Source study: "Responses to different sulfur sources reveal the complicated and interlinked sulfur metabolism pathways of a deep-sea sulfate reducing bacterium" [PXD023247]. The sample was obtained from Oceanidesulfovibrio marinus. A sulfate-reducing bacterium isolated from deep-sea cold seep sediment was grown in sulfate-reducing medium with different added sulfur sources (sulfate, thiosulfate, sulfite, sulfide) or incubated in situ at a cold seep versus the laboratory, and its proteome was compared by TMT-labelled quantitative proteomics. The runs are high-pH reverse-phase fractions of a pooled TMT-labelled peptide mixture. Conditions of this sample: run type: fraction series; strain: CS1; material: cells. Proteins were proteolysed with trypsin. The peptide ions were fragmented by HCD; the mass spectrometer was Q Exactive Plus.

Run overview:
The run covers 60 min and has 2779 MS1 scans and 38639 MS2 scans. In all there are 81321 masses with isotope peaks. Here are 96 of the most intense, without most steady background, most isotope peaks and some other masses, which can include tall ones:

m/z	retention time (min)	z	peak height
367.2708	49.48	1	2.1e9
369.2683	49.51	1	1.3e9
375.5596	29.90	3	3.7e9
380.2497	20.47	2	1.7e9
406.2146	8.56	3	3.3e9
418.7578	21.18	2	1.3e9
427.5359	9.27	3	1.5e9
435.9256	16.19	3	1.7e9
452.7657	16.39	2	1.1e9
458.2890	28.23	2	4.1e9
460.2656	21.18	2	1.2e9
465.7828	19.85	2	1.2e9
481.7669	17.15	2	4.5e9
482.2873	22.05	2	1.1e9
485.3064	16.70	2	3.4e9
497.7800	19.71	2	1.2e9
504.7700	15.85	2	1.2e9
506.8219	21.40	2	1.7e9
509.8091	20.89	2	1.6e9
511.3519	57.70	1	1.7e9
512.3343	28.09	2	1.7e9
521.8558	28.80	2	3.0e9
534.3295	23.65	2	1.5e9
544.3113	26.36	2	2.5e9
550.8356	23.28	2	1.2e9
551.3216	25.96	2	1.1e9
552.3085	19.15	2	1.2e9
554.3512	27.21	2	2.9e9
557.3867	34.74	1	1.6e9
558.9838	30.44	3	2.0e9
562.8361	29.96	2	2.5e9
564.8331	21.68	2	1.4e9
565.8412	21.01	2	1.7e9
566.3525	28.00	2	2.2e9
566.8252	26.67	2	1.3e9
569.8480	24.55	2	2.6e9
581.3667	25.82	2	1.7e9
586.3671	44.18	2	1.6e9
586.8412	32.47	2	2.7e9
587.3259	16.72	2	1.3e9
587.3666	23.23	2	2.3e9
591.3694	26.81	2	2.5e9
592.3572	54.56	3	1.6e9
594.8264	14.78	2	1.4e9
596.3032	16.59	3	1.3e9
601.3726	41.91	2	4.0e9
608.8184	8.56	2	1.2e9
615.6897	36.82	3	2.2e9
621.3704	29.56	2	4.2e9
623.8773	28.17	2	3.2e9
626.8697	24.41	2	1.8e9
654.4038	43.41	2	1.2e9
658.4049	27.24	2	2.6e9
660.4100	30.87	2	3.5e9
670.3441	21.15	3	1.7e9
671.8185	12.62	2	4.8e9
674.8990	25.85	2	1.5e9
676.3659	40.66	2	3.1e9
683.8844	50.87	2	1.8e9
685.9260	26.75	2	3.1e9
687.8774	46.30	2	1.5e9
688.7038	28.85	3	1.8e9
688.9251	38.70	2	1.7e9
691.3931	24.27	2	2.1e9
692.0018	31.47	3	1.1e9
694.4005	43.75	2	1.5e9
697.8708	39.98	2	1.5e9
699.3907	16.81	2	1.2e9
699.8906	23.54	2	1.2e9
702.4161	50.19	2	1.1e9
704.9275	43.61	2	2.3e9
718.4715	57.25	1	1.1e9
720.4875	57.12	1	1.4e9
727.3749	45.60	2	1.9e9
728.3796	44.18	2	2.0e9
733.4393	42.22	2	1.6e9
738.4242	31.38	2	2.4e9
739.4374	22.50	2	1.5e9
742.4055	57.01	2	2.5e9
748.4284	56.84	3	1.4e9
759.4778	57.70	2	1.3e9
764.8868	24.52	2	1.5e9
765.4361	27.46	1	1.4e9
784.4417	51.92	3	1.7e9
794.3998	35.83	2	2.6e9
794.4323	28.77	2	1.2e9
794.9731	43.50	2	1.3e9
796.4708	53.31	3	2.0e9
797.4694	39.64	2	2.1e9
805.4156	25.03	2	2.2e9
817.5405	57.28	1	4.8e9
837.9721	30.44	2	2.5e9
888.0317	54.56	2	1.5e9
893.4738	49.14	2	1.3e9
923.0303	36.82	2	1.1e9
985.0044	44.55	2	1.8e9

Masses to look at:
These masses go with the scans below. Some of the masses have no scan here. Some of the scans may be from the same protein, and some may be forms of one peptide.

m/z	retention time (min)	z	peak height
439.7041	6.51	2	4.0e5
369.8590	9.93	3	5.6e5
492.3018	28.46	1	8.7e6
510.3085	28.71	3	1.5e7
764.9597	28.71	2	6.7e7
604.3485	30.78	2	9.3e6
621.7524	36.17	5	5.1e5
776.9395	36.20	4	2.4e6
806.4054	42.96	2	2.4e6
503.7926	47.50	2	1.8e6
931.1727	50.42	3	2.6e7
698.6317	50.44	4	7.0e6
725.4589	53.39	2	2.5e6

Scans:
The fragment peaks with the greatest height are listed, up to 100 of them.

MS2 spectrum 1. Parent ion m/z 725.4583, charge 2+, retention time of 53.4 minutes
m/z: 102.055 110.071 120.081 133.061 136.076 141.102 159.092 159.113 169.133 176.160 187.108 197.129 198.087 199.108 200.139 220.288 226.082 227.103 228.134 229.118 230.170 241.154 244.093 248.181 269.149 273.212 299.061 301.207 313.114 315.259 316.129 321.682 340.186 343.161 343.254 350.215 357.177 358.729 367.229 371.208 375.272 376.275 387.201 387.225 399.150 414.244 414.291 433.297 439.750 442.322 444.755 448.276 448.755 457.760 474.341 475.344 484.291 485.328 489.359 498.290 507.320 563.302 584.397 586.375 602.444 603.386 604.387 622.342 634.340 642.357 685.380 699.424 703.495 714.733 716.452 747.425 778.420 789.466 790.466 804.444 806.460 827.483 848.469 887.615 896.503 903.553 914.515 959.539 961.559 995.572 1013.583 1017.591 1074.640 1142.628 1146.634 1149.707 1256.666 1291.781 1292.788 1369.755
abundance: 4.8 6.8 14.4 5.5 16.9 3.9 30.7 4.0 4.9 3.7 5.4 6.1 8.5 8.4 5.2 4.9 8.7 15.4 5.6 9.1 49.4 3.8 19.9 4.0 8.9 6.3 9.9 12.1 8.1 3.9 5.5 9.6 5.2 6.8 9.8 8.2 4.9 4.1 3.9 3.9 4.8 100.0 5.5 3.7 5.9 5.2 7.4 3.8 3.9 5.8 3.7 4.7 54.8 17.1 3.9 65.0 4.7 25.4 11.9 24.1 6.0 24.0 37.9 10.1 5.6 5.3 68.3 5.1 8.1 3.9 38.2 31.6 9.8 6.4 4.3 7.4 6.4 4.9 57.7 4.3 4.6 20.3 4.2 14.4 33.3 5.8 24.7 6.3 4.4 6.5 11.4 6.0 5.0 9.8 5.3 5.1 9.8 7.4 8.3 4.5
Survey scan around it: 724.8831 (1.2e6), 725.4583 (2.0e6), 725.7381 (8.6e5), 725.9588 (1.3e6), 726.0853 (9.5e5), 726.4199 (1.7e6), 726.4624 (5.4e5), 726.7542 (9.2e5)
Peaks accounted for: 376.28 y1+ | 489.36 y2+ | 602.44 y3+ | 703.50 y4+ | 887.62 y6+ | 1149.71 y8+ | 301.21 b1+ | 448.28 b2+ | 563.30 b3+ | 634.34 b4+ | 747.43 b5+ | 848.47 b6+ | 961.56 b7+ | 1074.64 b8+ | 273.21 a1+ | 716.45 precursor-H2O++ | 120.08 immonium F | 230.17 whole tag
Suggested sequence: [TMT6plex]-AFDAITLLK[TMT6plex]
Est. probability: 0.99

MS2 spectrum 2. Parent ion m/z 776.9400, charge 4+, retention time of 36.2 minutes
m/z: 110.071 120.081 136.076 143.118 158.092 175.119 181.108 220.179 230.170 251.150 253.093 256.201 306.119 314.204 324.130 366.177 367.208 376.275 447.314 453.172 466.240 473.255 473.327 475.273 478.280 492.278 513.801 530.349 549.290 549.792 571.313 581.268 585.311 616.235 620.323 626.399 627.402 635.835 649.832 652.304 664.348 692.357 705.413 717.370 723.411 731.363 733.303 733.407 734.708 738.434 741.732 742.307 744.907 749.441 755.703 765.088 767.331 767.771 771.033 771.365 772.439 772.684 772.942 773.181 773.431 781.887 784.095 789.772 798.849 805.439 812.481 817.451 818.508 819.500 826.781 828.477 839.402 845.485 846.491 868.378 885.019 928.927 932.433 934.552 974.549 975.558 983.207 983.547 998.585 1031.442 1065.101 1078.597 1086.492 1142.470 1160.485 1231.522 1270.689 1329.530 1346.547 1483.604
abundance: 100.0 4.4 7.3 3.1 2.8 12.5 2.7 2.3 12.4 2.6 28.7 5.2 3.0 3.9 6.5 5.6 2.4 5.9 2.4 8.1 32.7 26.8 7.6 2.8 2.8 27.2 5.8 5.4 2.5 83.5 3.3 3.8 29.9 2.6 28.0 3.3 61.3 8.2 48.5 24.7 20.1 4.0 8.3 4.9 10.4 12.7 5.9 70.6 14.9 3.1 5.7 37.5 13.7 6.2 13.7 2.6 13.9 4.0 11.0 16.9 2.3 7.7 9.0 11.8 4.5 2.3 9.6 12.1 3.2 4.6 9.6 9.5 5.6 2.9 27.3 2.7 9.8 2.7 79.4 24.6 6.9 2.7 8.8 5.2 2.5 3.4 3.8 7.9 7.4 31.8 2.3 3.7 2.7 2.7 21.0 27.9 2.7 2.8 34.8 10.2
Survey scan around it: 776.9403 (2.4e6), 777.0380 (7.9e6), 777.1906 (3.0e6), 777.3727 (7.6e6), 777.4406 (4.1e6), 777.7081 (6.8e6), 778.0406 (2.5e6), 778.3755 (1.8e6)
Peaks accounted for: 376.28 y1+ | 473.33 y2+ | 530.35 y3+ | 627.40 y4+ | 314.20 y4++ | 812.48 y6+ | 475.27 y7++ | 692.36 b4+ | 805.44 b5+ | 723.41 b9++ | 828.48 b11++ | 885.02 b12++ | 934.55 b13++ | 998.59 b14++ | 1078.60 b15++ | 765.09 b16+++ | 784.10 b17+++ | 826.78 b18+++ | 738.43 y5-NH3+ | 1065.10 y15-NH3++ | 772.44 precursor-H2O++++ | 772.68 precursor-NH3++++ | 110.07 immonium H | 120.08 immonium F | 230.17 whole tag
Suggested sequence: [TMT6plex]-NFSNLPGEK[TMT6plex]PLLVQC[Carbamidomethyl]HGQPGPK[TMT6plex]
Est. probability: 0.99
Probable co-eluting peptide: [TMT6plex]-GADFLIHDAEYTDADYQR (3+), giving 175.12 y1+ | 466.24 y3+ | 473.26 b3+ | 581.27 y4+ | 620.32 b4+ | 652.30 y5+ | 733.41 b5+ | 767.33 y6+ | 846.49 b6+ | 868.38 y7+ | 983.55 b7+ | 1031.44 y8+ | 1160.49 y9+ | 1231.52 y10+ | 1346.55 y11+ | 1483.60 y12+

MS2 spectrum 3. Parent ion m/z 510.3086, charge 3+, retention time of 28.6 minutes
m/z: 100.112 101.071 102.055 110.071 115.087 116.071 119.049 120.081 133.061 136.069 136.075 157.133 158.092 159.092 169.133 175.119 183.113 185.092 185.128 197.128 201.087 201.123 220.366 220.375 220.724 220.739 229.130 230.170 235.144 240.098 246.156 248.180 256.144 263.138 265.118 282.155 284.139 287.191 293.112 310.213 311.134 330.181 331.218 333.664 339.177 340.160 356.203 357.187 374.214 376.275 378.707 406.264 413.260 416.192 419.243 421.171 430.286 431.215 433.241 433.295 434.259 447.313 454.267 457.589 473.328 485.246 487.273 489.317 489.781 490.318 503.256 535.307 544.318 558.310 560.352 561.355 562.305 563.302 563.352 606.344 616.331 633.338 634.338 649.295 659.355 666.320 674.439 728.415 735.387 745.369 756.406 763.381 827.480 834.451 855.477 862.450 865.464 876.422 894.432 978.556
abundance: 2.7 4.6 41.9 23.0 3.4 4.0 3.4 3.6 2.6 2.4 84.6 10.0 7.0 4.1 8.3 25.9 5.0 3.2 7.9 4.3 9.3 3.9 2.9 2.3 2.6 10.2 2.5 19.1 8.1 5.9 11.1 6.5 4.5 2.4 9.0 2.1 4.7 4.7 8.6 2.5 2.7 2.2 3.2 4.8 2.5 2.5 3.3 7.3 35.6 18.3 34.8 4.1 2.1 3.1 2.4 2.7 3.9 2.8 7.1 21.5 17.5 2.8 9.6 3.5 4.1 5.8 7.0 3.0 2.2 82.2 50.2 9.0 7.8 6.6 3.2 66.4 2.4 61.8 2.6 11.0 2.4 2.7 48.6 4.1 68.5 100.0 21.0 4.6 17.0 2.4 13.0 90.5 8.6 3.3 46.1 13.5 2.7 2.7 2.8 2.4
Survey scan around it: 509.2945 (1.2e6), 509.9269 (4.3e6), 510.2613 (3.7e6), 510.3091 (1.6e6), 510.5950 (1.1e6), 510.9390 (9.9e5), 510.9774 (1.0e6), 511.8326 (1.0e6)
Peaks accounted for: 376.28 y1+ | 433.30 y2+ | 490.32 y3+ | 561.36 y4+ | 674.44 y5+ | 331.22 b1+ | 430.29 b2+ | 659.36 b5+ | 756.41 b6+ | 855.48 b7+ | 728.42 a6+ | 827.48 a7+ | 310.21 internal PVI | 230.17 whole tag
Suggested sequence: [TMT6plex]-TVGGDPVIAGGK[TMT6plex]
Est. probability: 0.99

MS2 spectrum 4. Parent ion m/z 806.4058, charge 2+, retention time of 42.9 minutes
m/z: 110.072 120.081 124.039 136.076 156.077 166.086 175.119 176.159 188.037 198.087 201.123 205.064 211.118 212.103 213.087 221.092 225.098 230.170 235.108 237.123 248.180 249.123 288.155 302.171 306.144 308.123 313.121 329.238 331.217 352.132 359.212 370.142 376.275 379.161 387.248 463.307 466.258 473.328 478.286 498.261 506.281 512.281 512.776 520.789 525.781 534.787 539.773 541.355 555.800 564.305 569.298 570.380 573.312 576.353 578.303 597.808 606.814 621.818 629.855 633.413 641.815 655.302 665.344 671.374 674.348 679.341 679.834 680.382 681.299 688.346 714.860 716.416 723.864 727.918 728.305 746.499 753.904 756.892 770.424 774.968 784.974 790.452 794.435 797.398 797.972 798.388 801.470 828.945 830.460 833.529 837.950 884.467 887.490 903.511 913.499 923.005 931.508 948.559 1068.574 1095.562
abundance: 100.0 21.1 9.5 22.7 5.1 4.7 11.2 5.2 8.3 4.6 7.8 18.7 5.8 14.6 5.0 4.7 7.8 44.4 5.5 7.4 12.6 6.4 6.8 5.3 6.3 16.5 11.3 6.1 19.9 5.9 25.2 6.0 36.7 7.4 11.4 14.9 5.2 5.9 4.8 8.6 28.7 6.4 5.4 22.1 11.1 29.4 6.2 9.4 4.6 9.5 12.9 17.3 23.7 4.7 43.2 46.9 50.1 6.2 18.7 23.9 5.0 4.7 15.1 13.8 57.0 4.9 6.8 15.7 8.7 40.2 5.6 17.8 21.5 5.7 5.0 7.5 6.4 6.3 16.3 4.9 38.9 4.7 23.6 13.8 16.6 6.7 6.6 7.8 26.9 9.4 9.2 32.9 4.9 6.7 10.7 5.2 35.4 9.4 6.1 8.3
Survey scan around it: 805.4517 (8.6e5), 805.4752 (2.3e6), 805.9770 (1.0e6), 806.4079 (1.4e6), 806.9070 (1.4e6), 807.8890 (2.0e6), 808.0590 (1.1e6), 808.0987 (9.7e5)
Peaks accounted for: 166.09 y1+ | 237.12 y2+ | 681.30 y6+ | 359.21 b1+ | 506.28 b2+ | 716.42 b4+ | 830.46 b5+ | 931.51 b6+ | 1068.57 b7+ | 534.79 b7++ | 578.30 b8++ | 606.81 b9++ | 688.35 b10++ | 723.86 b11++ | 913.50 b6-H2O+ | 525.78 b7-H2O++ | 569.30 b8-H2O++ | 597.81 b9-H2O++ | 679.34 b10-H2O++ | 679.83 b10-NH3++ | 714.86 b11-H2O++ | 331.22 a1+ | 478.29 a2+ | 903.51 a6+ | 797.40 precursor-H2O++ | 221.09 internal GY | 225.10 internal HS | 235.11 internal YA | 308.12 internal SGY | 379.16 internal SGYA | 110.07 immonium H | 120.08 immonium F | 136.08 immonium Y | 230.17 whole tag
Suggested sequence: [TMT6plex]-EFPLNTHSGYAF
Est. probability: 0.99

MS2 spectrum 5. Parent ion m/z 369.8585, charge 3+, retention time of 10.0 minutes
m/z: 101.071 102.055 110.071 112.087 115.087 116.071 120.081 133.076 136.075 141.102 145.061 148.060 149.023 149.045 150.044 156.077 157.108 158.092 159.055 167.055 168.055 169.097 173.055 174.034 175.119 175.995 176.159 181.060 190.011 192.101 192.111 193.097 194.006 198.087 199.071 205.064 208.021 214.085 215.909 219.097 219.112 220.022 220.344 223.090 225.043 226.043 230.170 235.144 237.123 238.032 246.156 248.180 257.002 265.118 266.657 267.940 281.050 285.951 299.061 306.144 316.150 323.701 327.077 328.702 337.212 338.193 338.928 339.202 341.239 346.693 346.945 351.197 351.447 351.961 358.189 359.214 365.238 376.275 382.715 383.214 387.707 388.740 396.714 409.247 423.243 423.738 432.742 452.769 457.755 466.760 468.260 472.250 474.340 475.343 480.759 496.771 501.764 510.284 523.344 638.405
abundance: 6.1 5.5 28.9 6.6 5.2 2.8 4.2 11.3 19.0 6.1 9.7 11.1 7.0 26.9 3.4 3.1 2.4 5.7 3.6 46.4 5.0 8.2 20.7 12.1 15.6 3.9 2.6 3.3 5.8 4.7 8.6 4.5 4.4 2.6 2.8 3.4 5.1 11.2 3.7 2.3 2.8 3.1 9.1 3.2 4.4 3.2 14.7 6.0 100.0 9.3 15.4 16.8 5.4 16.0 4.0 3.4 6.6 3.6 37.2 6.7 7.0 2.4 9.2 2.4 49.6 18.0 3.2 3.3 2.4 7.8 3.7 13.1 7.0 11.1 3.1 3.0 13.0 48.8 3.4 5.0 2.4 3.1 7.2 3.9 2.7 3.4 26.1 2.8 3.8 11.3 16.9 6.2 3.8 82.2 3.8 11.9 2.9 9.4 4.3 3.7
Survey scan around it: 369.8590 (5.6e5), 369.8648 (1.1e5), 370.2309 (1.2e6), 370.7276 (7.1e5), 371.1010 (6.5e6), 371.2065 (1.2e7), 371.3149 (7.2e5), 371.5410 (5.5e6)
Peaks accounted for: 148.06 y1+ | 219.10 y2+ | 316.15 y3+ | 472.25 y4+ | 396.71 b5++ | 480.76 b7++ | 387.71 b5-H2O++ | 102.06 immonium E | 112.09 immonium R-NH3 | 136.08 immonium Y | 230.17 whole tag
Suggested sequence: [TMT6plex]-DGAYRPAE
Est. probability: 0.80

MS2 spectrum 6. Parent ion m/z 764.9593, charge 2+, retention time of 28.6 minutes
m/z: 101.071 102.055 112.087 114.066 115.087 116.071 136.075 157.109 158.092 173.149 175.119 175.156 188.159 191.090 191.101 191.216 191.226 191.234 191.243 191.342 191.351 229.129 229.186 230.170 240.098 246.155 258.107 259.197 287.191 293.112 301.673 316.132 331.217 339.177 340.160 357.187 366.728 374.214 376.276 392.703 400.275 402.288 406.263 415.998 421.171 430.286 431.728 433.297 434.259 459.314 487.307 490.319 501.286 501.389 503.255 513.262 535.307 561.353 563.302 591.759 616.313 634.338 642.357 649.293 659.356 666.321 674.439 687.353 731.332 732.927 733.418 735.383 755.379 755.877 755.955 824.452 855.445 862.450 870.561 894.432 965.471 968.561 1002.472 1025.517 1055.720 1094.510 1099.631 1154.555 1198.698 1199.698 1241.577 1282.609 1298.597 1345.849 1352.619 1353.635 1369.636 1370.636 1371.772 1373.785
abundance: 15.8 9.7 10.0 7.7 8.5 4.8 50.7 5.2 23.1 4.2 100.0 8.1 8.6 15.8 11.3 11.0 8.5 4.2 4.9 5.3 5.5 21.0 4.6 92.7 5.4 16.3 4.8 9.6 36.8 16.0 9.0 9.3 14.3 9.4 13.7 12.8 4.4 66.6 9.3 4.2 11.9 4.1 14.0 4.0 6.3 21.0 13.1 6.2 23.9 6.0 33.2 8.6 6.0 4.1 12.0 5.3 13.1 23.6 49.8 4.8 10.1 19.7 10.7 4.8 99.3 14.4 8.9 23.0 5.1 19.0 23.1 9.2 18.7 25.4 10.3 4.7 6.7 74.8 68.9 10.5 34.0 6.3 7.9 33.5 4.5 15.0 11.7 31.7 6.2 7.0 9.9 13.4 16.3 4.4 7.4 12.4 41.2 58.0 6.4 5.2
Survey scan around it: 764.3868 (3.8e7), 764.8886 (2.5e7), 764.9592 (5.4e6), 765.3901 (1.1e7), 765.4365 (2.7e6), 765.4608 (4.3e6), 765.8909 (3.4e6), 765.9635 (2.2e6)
Same neutral mass as scan 3, at another charge and at about the same time. Shared peaks include that scan's b1+, b2+, b5+, y1+, y2+, y3+, y4+ and y5+.
Peaks accounted for: 376.28 y1+ | 433.30 y2+ | 490.32 y3+ | 561.35 y4+ | 674.44 y5+ | 870.56 y7+ | 1099.63 y10+ | 1198.70 y11+ | 331.22 b1+ | 430.29 b2+ | 487.31 b3+ | 659.36 b5+ | 968.56 b8+ | 402.29 a2+ | 459.31 a3+ | 755.96 precursor-H2O++ | 230.17 whole tag | 1199.70 y11+ isotope
Suggested sequence: [TMT6plex]-TVGGDPVIAGGK[TMT6plex]
Est. probability: 0.99

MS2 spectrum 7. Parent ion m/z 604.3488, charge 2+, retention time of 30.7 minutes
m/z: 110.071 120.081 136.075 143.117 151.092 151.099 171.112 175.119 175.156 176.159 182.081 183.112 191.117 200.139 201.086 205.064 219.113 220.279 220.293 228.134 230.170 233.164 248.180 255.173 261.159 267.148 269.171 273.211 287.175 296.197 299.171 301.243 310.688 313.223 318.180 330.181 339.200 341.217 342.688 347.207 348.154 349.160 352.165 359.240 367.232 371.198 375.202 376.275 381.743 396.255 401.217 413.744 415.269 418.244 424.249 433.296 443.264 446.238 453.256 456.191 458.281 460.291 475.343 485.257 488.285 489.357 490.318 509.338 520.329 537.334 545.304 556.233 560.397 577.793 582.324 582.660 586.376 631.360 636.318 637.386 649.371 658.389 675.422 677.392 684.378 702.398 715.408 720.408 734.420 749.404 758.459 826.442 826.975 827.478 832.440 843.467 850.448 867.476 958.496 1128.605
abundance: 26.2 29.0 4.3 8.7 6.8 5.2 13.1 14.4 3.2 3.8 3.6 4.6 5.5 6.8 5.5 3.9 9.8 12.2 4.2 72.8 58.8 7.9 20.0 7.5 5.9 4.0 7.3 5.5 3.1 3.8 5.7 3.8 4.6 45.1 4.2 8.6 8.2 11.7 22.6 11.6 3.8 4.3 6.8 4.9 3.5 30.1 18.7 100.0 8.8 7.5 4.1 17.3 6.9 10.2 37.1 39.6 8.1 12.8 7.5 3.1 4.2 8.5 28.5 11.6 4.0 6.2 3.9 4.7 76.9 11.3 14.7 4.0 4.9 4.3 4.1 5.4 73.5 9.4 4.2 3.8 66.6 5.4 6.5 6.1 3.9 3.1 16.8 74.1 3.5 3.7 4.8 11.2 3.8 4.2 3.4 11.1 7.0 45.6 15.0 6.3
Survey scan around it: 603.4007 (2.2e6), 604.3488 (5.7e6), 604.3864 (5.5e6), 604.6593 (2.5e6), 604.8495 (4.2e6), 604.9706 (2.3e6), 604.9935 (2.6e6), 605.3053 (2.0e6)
Peaks accounted for: 376.28 y1+ | 433.30 y2+ | 520.33 y3+ | 649.37 y4+ | 720.41 y5+ | 867.48 y6+ | 171.11 b2+ | 228.13 b3+ | 341.22 b4+ | 488.29 b5+ | 631.36 y4-H2O+ | 702.40 y5-H2O+ | 850.45 y6-NH3+ | 143.12 a2+ | 200.14 a3+ | 313.22 a4+ | 460.29 a5+ | 191.12 internal FA-CO | 201.09 internal AE | 219.11 internal FA | 233.16 internal LF-CO | 261.16 internal LF | 318.18 internal GLF | 348.15 internal FAE | 375.20 internal GGLF | 120.08 immonium F | 230.17 whole tag
Suggested sequence: IGGLFAESGK[TMT6plex]
Est. probability: 0.99

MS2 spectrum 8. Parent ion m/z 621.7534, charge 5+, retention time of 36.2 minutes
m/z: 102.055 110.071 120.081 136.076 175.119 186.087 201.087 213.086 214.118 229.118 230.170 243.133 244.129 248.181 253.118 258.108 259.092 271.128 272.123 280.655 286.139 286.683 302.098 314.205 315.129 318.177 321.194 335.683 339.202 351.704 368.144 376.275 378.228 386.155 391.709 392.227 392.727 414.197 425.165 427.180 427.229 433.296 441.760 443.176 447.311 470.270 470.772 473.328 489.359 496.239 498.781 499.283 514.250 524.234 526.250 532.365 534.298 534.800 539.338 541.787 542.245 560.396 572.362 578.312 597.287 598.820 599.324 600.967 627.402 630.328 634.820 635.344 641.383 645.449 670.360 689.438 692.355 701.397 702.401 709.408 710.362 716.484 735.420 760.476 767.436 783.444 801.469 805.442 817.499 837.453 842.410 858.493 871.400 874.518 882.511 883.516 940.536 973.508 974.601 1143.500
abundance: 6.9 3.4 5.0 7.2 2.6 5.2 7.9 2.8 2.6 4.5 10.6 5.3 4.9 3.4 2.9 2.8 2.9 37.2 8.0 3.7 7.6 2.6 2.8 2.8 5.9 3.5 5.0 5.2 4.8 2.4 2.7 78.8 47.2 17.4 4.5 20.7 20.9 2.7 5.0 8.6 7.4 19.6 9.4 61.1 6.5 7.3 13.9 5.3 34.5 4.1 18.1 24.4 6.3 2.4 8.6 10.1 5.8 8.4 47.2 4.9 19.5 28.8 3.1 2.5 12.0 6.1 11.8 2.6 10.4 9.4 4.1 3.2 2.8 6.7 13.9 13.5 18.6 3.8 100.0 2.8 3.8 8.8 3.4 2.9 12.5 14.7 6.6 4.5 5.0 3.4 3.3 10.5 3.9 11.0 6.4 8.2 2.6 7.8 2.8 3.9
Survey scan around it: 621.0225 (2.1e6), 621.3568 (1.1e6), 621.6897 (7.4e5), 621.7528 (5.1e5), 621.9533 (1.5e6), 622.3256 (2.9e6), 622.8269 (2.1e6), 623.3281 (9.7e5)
Same neutral mass as scan 2, in a different charge state and at about the same time. The peaks in common include that scan's b4+, b5+, y1+, y2+, y4+ and y4++.
Peaks accounted for: 376.28 y1+ | 473.33 y2+ | 627.40 y4+ | 314.21 y4++ | 767.44 y17+++ | 578.31 b3+ | 692.36 b4+ | 805.44 b5+ | 102.06 immonium E | 110.07 immonium H | 120.08 immonium F | 230.17 whole tag
Suggested sequence: [TMT6plex]-NFSNLPGEK[TMT6plex]PLLVQC[Carbamidomethyl]HGQPGPK[TMT6plex]
Est. probability: 0.90

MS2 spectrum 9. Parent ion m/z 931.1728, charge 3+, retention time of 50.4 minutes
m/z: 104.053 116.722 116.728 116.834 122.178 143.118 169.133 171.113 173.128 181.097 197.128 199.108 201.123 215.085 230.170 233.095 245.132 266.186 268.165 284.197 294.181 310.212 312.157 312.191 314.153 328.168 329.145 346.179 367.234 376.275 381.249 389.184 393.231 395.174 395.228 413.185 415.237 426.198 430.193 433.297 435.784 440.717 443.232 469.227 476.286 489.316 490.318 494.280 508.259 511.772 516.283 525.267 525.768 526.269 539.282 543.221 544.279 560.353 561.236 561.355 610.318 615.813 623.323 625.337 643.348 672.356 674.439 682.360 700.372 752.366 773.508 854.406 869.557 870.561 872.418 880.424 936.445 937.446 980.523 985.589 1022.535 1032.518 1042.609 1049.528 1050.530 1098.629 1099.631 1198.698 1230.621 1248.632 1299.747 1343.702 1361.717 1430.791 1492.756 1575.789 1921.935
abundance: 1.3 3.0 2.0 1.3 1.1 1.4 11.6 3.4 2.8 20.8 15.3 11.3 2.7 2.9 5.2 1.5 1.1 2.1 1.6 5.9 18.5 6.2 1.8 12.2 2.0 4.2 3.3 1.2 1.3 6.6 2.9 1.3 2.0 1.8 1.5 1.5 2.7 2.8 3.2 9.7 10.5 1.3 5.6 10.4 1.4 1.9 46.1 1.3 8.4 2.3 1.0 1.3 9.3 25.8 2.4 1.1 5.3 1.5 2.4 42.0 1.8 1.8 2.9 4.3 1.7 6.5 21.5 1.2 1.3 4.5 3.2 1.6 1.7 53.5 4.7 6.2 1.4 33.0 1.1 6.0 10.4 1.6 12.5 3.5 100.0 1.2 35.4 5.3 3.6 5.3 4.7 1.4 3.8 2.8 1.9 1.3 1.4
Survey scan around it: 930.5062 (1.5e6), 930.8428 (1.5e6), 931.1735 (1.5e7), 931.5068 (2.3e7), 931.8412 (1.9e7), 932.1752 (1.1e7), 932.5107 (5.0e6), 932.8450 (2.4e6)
Compared with scan 6, this peptide measures about 1262.59 Da heavier. The peaks in common include scan 6's y1+, y2+, y3+, y4+, y5+, y7+, y10+ and y11+. Shifted by that mass: scan 6's b5+ to 1921.94 (b16+ here).
Peaks accounted for: 376.28 y1+ | 433.30 y2+ | 490.32 y3+ | 561.36 y4+ | 674.44 y5+ | 773.51 y6+ | 870.56 y7+ | 435.78 y7++ | 985.59 y8+ | 1042.61 y9+ | 1099.63 y10+ | 1198.70 y11+ | 1299.75 y12+ | 1430.79 y13+ | 393.23 b1+ | 494.28 b2+ | 623.32 b3+ | 752.37 b4+ | 880.42 b5+ | 937.45 b6+ | 1050.53 b7+ | 1248.63 b9+ | 1361.72 b10+ | 1492.76 b11+ | 1921.94 b16+ | 1032.52 b7-H2O+ | 1230.62 b9-H2O+ | 1343.70 b10-H2O+ | 1575.79 b12-H2O+ | 1022.54 a7+ | 143.12 internal GI-CO | 169.13 internal PV-CO | 171.11 internal GI | 173.13 internal TV-CO | 181.10 internal PT-H2O | 197.13 internal PV | 199.11 internal PT | 201.12 internal TV | 215.09 internal MT-H2O | 233.10 internal MT | 245.13 internal IM | 268.17 internal GIP | 284.20 internal VIA | 294.18 internal IPT-H2O | 310.21 internal PVI | 312.16 internal DPV | 312.19 internal IPT | 328.17 internal TIM-H2O | 329.15 internal VGGD | 346.18 internal TIM | 381.25 internal PVIA | 389.18 internal MTVG | 443.23 internal PTIM | 544.28 internal PTIMT | 643.35 internal PTIMTV | 104.05 immonium M | 230.17 whole tag
Suggested sequence: [TMT6plex]-YTEEQGIPTIMTVGGDPVIAGGK[TMT6plex]
Est. probability: 0.99

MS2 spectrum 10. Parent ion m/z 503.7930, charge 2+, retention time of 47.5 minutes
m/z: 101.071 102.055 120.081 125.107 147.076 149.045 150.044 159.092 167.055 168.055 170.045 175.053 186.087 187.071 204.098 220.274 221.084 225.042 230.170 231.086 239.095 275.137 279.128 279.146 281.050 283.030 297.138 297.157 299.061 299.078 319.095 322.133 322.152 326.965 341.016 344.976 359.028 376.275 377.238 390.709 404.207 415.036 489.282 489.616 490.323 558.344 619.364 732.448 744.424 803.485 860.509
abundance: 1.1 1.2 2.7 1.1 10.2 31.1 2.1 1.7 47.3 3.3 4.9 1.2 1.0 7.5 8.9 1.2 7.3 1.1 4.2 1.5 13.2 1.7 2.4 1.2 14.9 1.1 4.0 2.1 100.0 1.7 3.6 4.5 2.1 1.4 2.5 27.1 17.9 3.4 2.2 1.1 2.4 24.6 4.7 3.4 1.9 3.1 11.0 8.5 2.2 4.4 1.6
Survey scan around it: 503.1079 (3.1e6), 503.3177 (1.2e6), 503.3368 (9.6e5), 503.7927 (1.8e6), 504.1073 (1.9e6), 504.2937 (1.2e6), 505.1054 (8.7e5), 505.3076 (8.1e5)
Peaks accounted for: 147.08 y1+ | 204.10 y2+ | 275.14 y3+ | 377.24 b1+ | 490.32 b2+ | 619.36 b3+ | 732.45 b4+ | 803.49 b5+ | 860.51 b6+ | 186.09 y2-H2O+ | 187.07 y2-NH3+ | 101.07 immonium Q | 102.06 immonium E | 120.08 immonium F | 230.17 whole tag
Suggested sequence: [TMT6plex]-FLELAGQ
Est. probability: 0.75

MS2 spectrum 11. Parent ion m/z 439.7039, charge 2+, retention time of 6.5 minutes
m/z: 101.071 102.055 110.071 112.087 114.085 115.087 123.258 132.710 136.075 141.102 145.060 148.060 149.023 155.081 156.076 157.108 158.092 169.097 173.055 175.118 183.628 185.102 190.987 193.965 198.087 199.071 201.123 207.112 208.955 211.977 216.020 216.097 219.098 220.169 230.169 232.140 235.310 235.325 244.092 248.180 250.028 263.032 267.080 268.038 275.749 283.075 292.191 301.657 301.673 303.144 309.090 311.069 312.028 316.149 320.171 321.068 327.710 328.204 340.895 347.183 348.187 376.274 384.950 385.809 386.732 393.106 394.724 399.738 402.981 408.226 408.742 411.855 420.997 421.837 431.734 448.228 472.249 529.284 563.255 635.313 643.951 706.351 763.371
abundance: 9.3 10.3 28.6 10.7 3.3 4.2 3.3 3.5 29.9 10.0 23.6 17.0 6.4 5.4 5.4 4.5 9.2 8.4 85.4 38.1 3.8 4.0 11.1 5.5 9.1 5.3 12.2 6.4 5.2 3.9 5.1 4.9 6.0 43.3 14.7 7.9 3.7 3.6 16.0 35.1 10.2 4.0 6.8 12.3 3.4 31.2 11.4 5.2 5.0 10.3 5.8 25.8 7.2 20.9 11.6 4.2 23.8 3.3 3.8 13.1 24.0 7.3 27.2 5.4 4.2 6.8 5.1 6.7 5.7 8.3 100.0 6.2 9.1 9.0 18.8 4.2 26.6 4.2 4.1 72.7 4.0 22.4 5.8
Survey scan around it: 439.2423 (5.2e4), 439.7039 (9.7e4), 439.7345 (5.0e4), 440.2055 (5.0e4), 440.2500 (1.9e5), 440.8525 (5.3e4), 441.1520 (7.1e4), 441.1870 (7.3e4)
Peaks accounted for: 148.06 y1+ | 219.10 y2+ | 316.15 y3+ | 472.25 y4+ | 635.31 y5+ | 706.35 y6+ | 763.37 y7+ | 173.06 b2+ | 244.09 b3+ | 563.26 b5+ | 145.06 a2+ | 216.10 a3+ | 448.23 internal GAYR | 102.06 immonium E | 112.09 immonium R-NH3 | 136.08 immonium Y
Suggested sequence: DGAYRPAE
Est. probability: 0.99

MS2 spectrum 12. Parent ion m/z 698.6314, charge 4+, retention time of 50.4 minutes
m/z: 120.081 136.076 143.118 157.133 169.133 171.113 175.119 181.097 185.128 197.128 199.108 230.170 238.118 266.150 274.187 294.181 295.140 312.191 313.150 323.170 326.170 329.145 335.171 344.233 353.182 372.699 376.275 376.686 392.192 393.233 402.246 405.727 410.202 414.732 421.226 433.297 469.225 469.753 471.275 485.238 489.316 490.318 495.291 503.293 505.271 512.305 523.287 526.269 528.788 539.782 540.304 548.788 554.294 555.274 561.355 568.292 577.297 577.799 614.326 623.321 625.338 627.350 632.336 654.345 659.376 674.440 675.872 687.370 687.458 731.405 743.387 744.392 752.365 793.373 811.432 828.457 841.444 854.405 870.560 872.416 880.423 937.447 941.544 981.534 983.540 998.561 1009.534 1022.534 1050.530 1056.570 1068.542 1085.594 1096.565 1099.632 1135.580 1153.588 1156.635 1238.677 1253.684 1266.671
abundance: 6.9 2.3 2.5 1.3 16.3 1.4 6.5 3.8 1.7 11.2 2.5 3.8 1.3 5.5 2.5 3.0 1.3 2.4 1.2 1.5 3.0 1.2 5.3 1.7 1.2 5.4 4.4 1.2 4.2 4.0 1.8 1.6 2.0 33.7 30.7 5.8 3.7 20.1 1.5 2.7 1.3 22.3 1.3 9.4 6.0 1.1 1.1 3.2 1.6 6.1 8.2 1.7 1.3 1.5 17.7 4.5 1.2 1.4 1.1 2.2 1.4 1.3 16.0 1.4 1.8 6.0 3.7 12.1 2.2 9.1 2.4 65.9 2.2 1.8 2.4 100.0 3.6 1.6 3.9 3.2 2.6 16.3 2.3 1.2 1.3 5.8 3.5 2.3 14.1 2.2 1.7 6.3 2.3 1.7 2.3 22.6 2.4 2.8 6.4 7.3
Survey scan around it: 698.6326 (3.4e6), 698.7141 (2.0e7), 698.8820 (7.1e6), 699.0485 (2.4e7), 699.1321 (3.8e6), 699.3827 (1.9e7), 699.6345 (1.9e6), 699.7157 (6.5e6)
Same neutral mass as scan 9, at another charge and at about the same time. The peaks in common include scan 9's b7+, y1+, y2+, y3+, y4+, y5+, y7+ and y10+.
Peaks accounted for: 376.28 y1+ | 433.30 y2+ | 490.32 y3+ | 561.36 y4+ | 674.44 y5+ | 870.56 y7+ | 1099.63 y10+ | 393.23 b1+ | 623.32 b3+ | 752.37 b4+ | 880.42 b5+ | 937.45 b6+ | 1050.53 b7+ | 1022.53 a7+ | 136.08 immonium Y | 230.17 whole tag
Suggested sequence: [TMT6plex]-YTEEQGIPTIMTVGGDPVIAGGK[TMT6plex]
Est. probability: 0.99
Probable co-eluting peptide: [TMT6plex]-YFFGPPASGLPVETQVR (3+), giving 175.12 y1+ | 274.19 y2+ | 402.25 y3+ | 503.29 y4+ | 540.30 b2+ | 632.34 y5+ | 687.37 b3+ | 731.41 y6+ | 744.39 b4+ | 828.46 y7+ | 841.44 b5+ | 941.54 y8+ | 998.56 y9+ | 1009.53 b7+ | 1085.59 y10+ | 1096.57 b8+ | 1153.59 b9+ | 1156.64 y11+ | 1253.68 y12+ | 1266.67 b10+

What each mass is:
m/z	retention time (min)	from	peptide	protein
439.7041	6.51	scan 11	DGAYRPAE	ABC transporter substrate-binding protein (A0ABX6NKN9)
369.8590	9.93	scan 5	[TMT6plex]-DGAYRPAE (uncertain)	ABC transporter substrate-binding protein (A0ABX6NKN9), if the peptide is right
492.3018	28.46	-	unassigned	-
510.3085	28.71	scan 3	[TMT6plex]-TVGGDPVIAGGK[TMT6plex]	ABC transporter substrate-binding protein (A0ABX6NKN9)
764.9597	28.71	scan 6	[TMT6plex]-TVGGDPVIAGGK[TMT6plex]	ABC transporter substrate-binding protein (A0ABX6NKN9)
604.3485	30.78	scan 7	IGGLFAESGK[TMT6plex]	ABC transporter substrate-binding protein (A0ABX6NKN9)
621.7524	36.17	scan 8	[TMT6plex]-NFSNLPGEK[TMT6plex]PLLVQC[Carbamidomethyl]HGQPGPK[TMT6plex]	ABC transporter substrate-binding protein (A0ABX6NKN9)
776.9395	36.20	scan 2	[TMT6plex]-NFSNLPGEK[TMT6plex]PLLVQC[Carbamidomethyl]HGQPGPK[TMT6plex]	ABC transporter substrate-binding protein (A0ABX6NKN9)
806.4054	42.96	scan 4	[TMT6plex]-EFPLNTHSGYAF	ABC transporter substrate-binding protein (A0ABX6NKN9)
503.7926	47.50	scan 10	[TMT6plex]-FLELAGQ (uncertain)	ABC transporter substrate-binding protein (A0ABX6NKN9), if the peptide is right
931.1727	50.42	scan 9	[TMT6plex]-YTEEQGIPTIMTVGGDPVIAGGK[TMT6plex]	ABC transporter substrate-binding protein (A0ABX6NKN9)
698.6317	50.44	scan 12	[TMT6plex]-YTEEQGIPTIMTVGGDPVIAGGK[TMT6plex]	ABC transporter substrate-binding protein (A0ABX6NKN9)
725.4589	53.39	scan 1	[TMT6plex]-AFDAITLLK[TMT6plex]	ABC transporter substrate-binding protein (A0ABX6NKN9)

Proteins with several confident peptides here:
- Scans 1, 2, 3, 4, 6, 7, 8, 9, 11 and 12: 7 peptides of ABC transporter substrate-binding protein (E8L03_15205, A0ABX6NKN9). These scans cover residues 30-39, 114-136, 240-261, 311-329 and 382-389 of its 389 residues. Scans 5 and 10 may belong here too.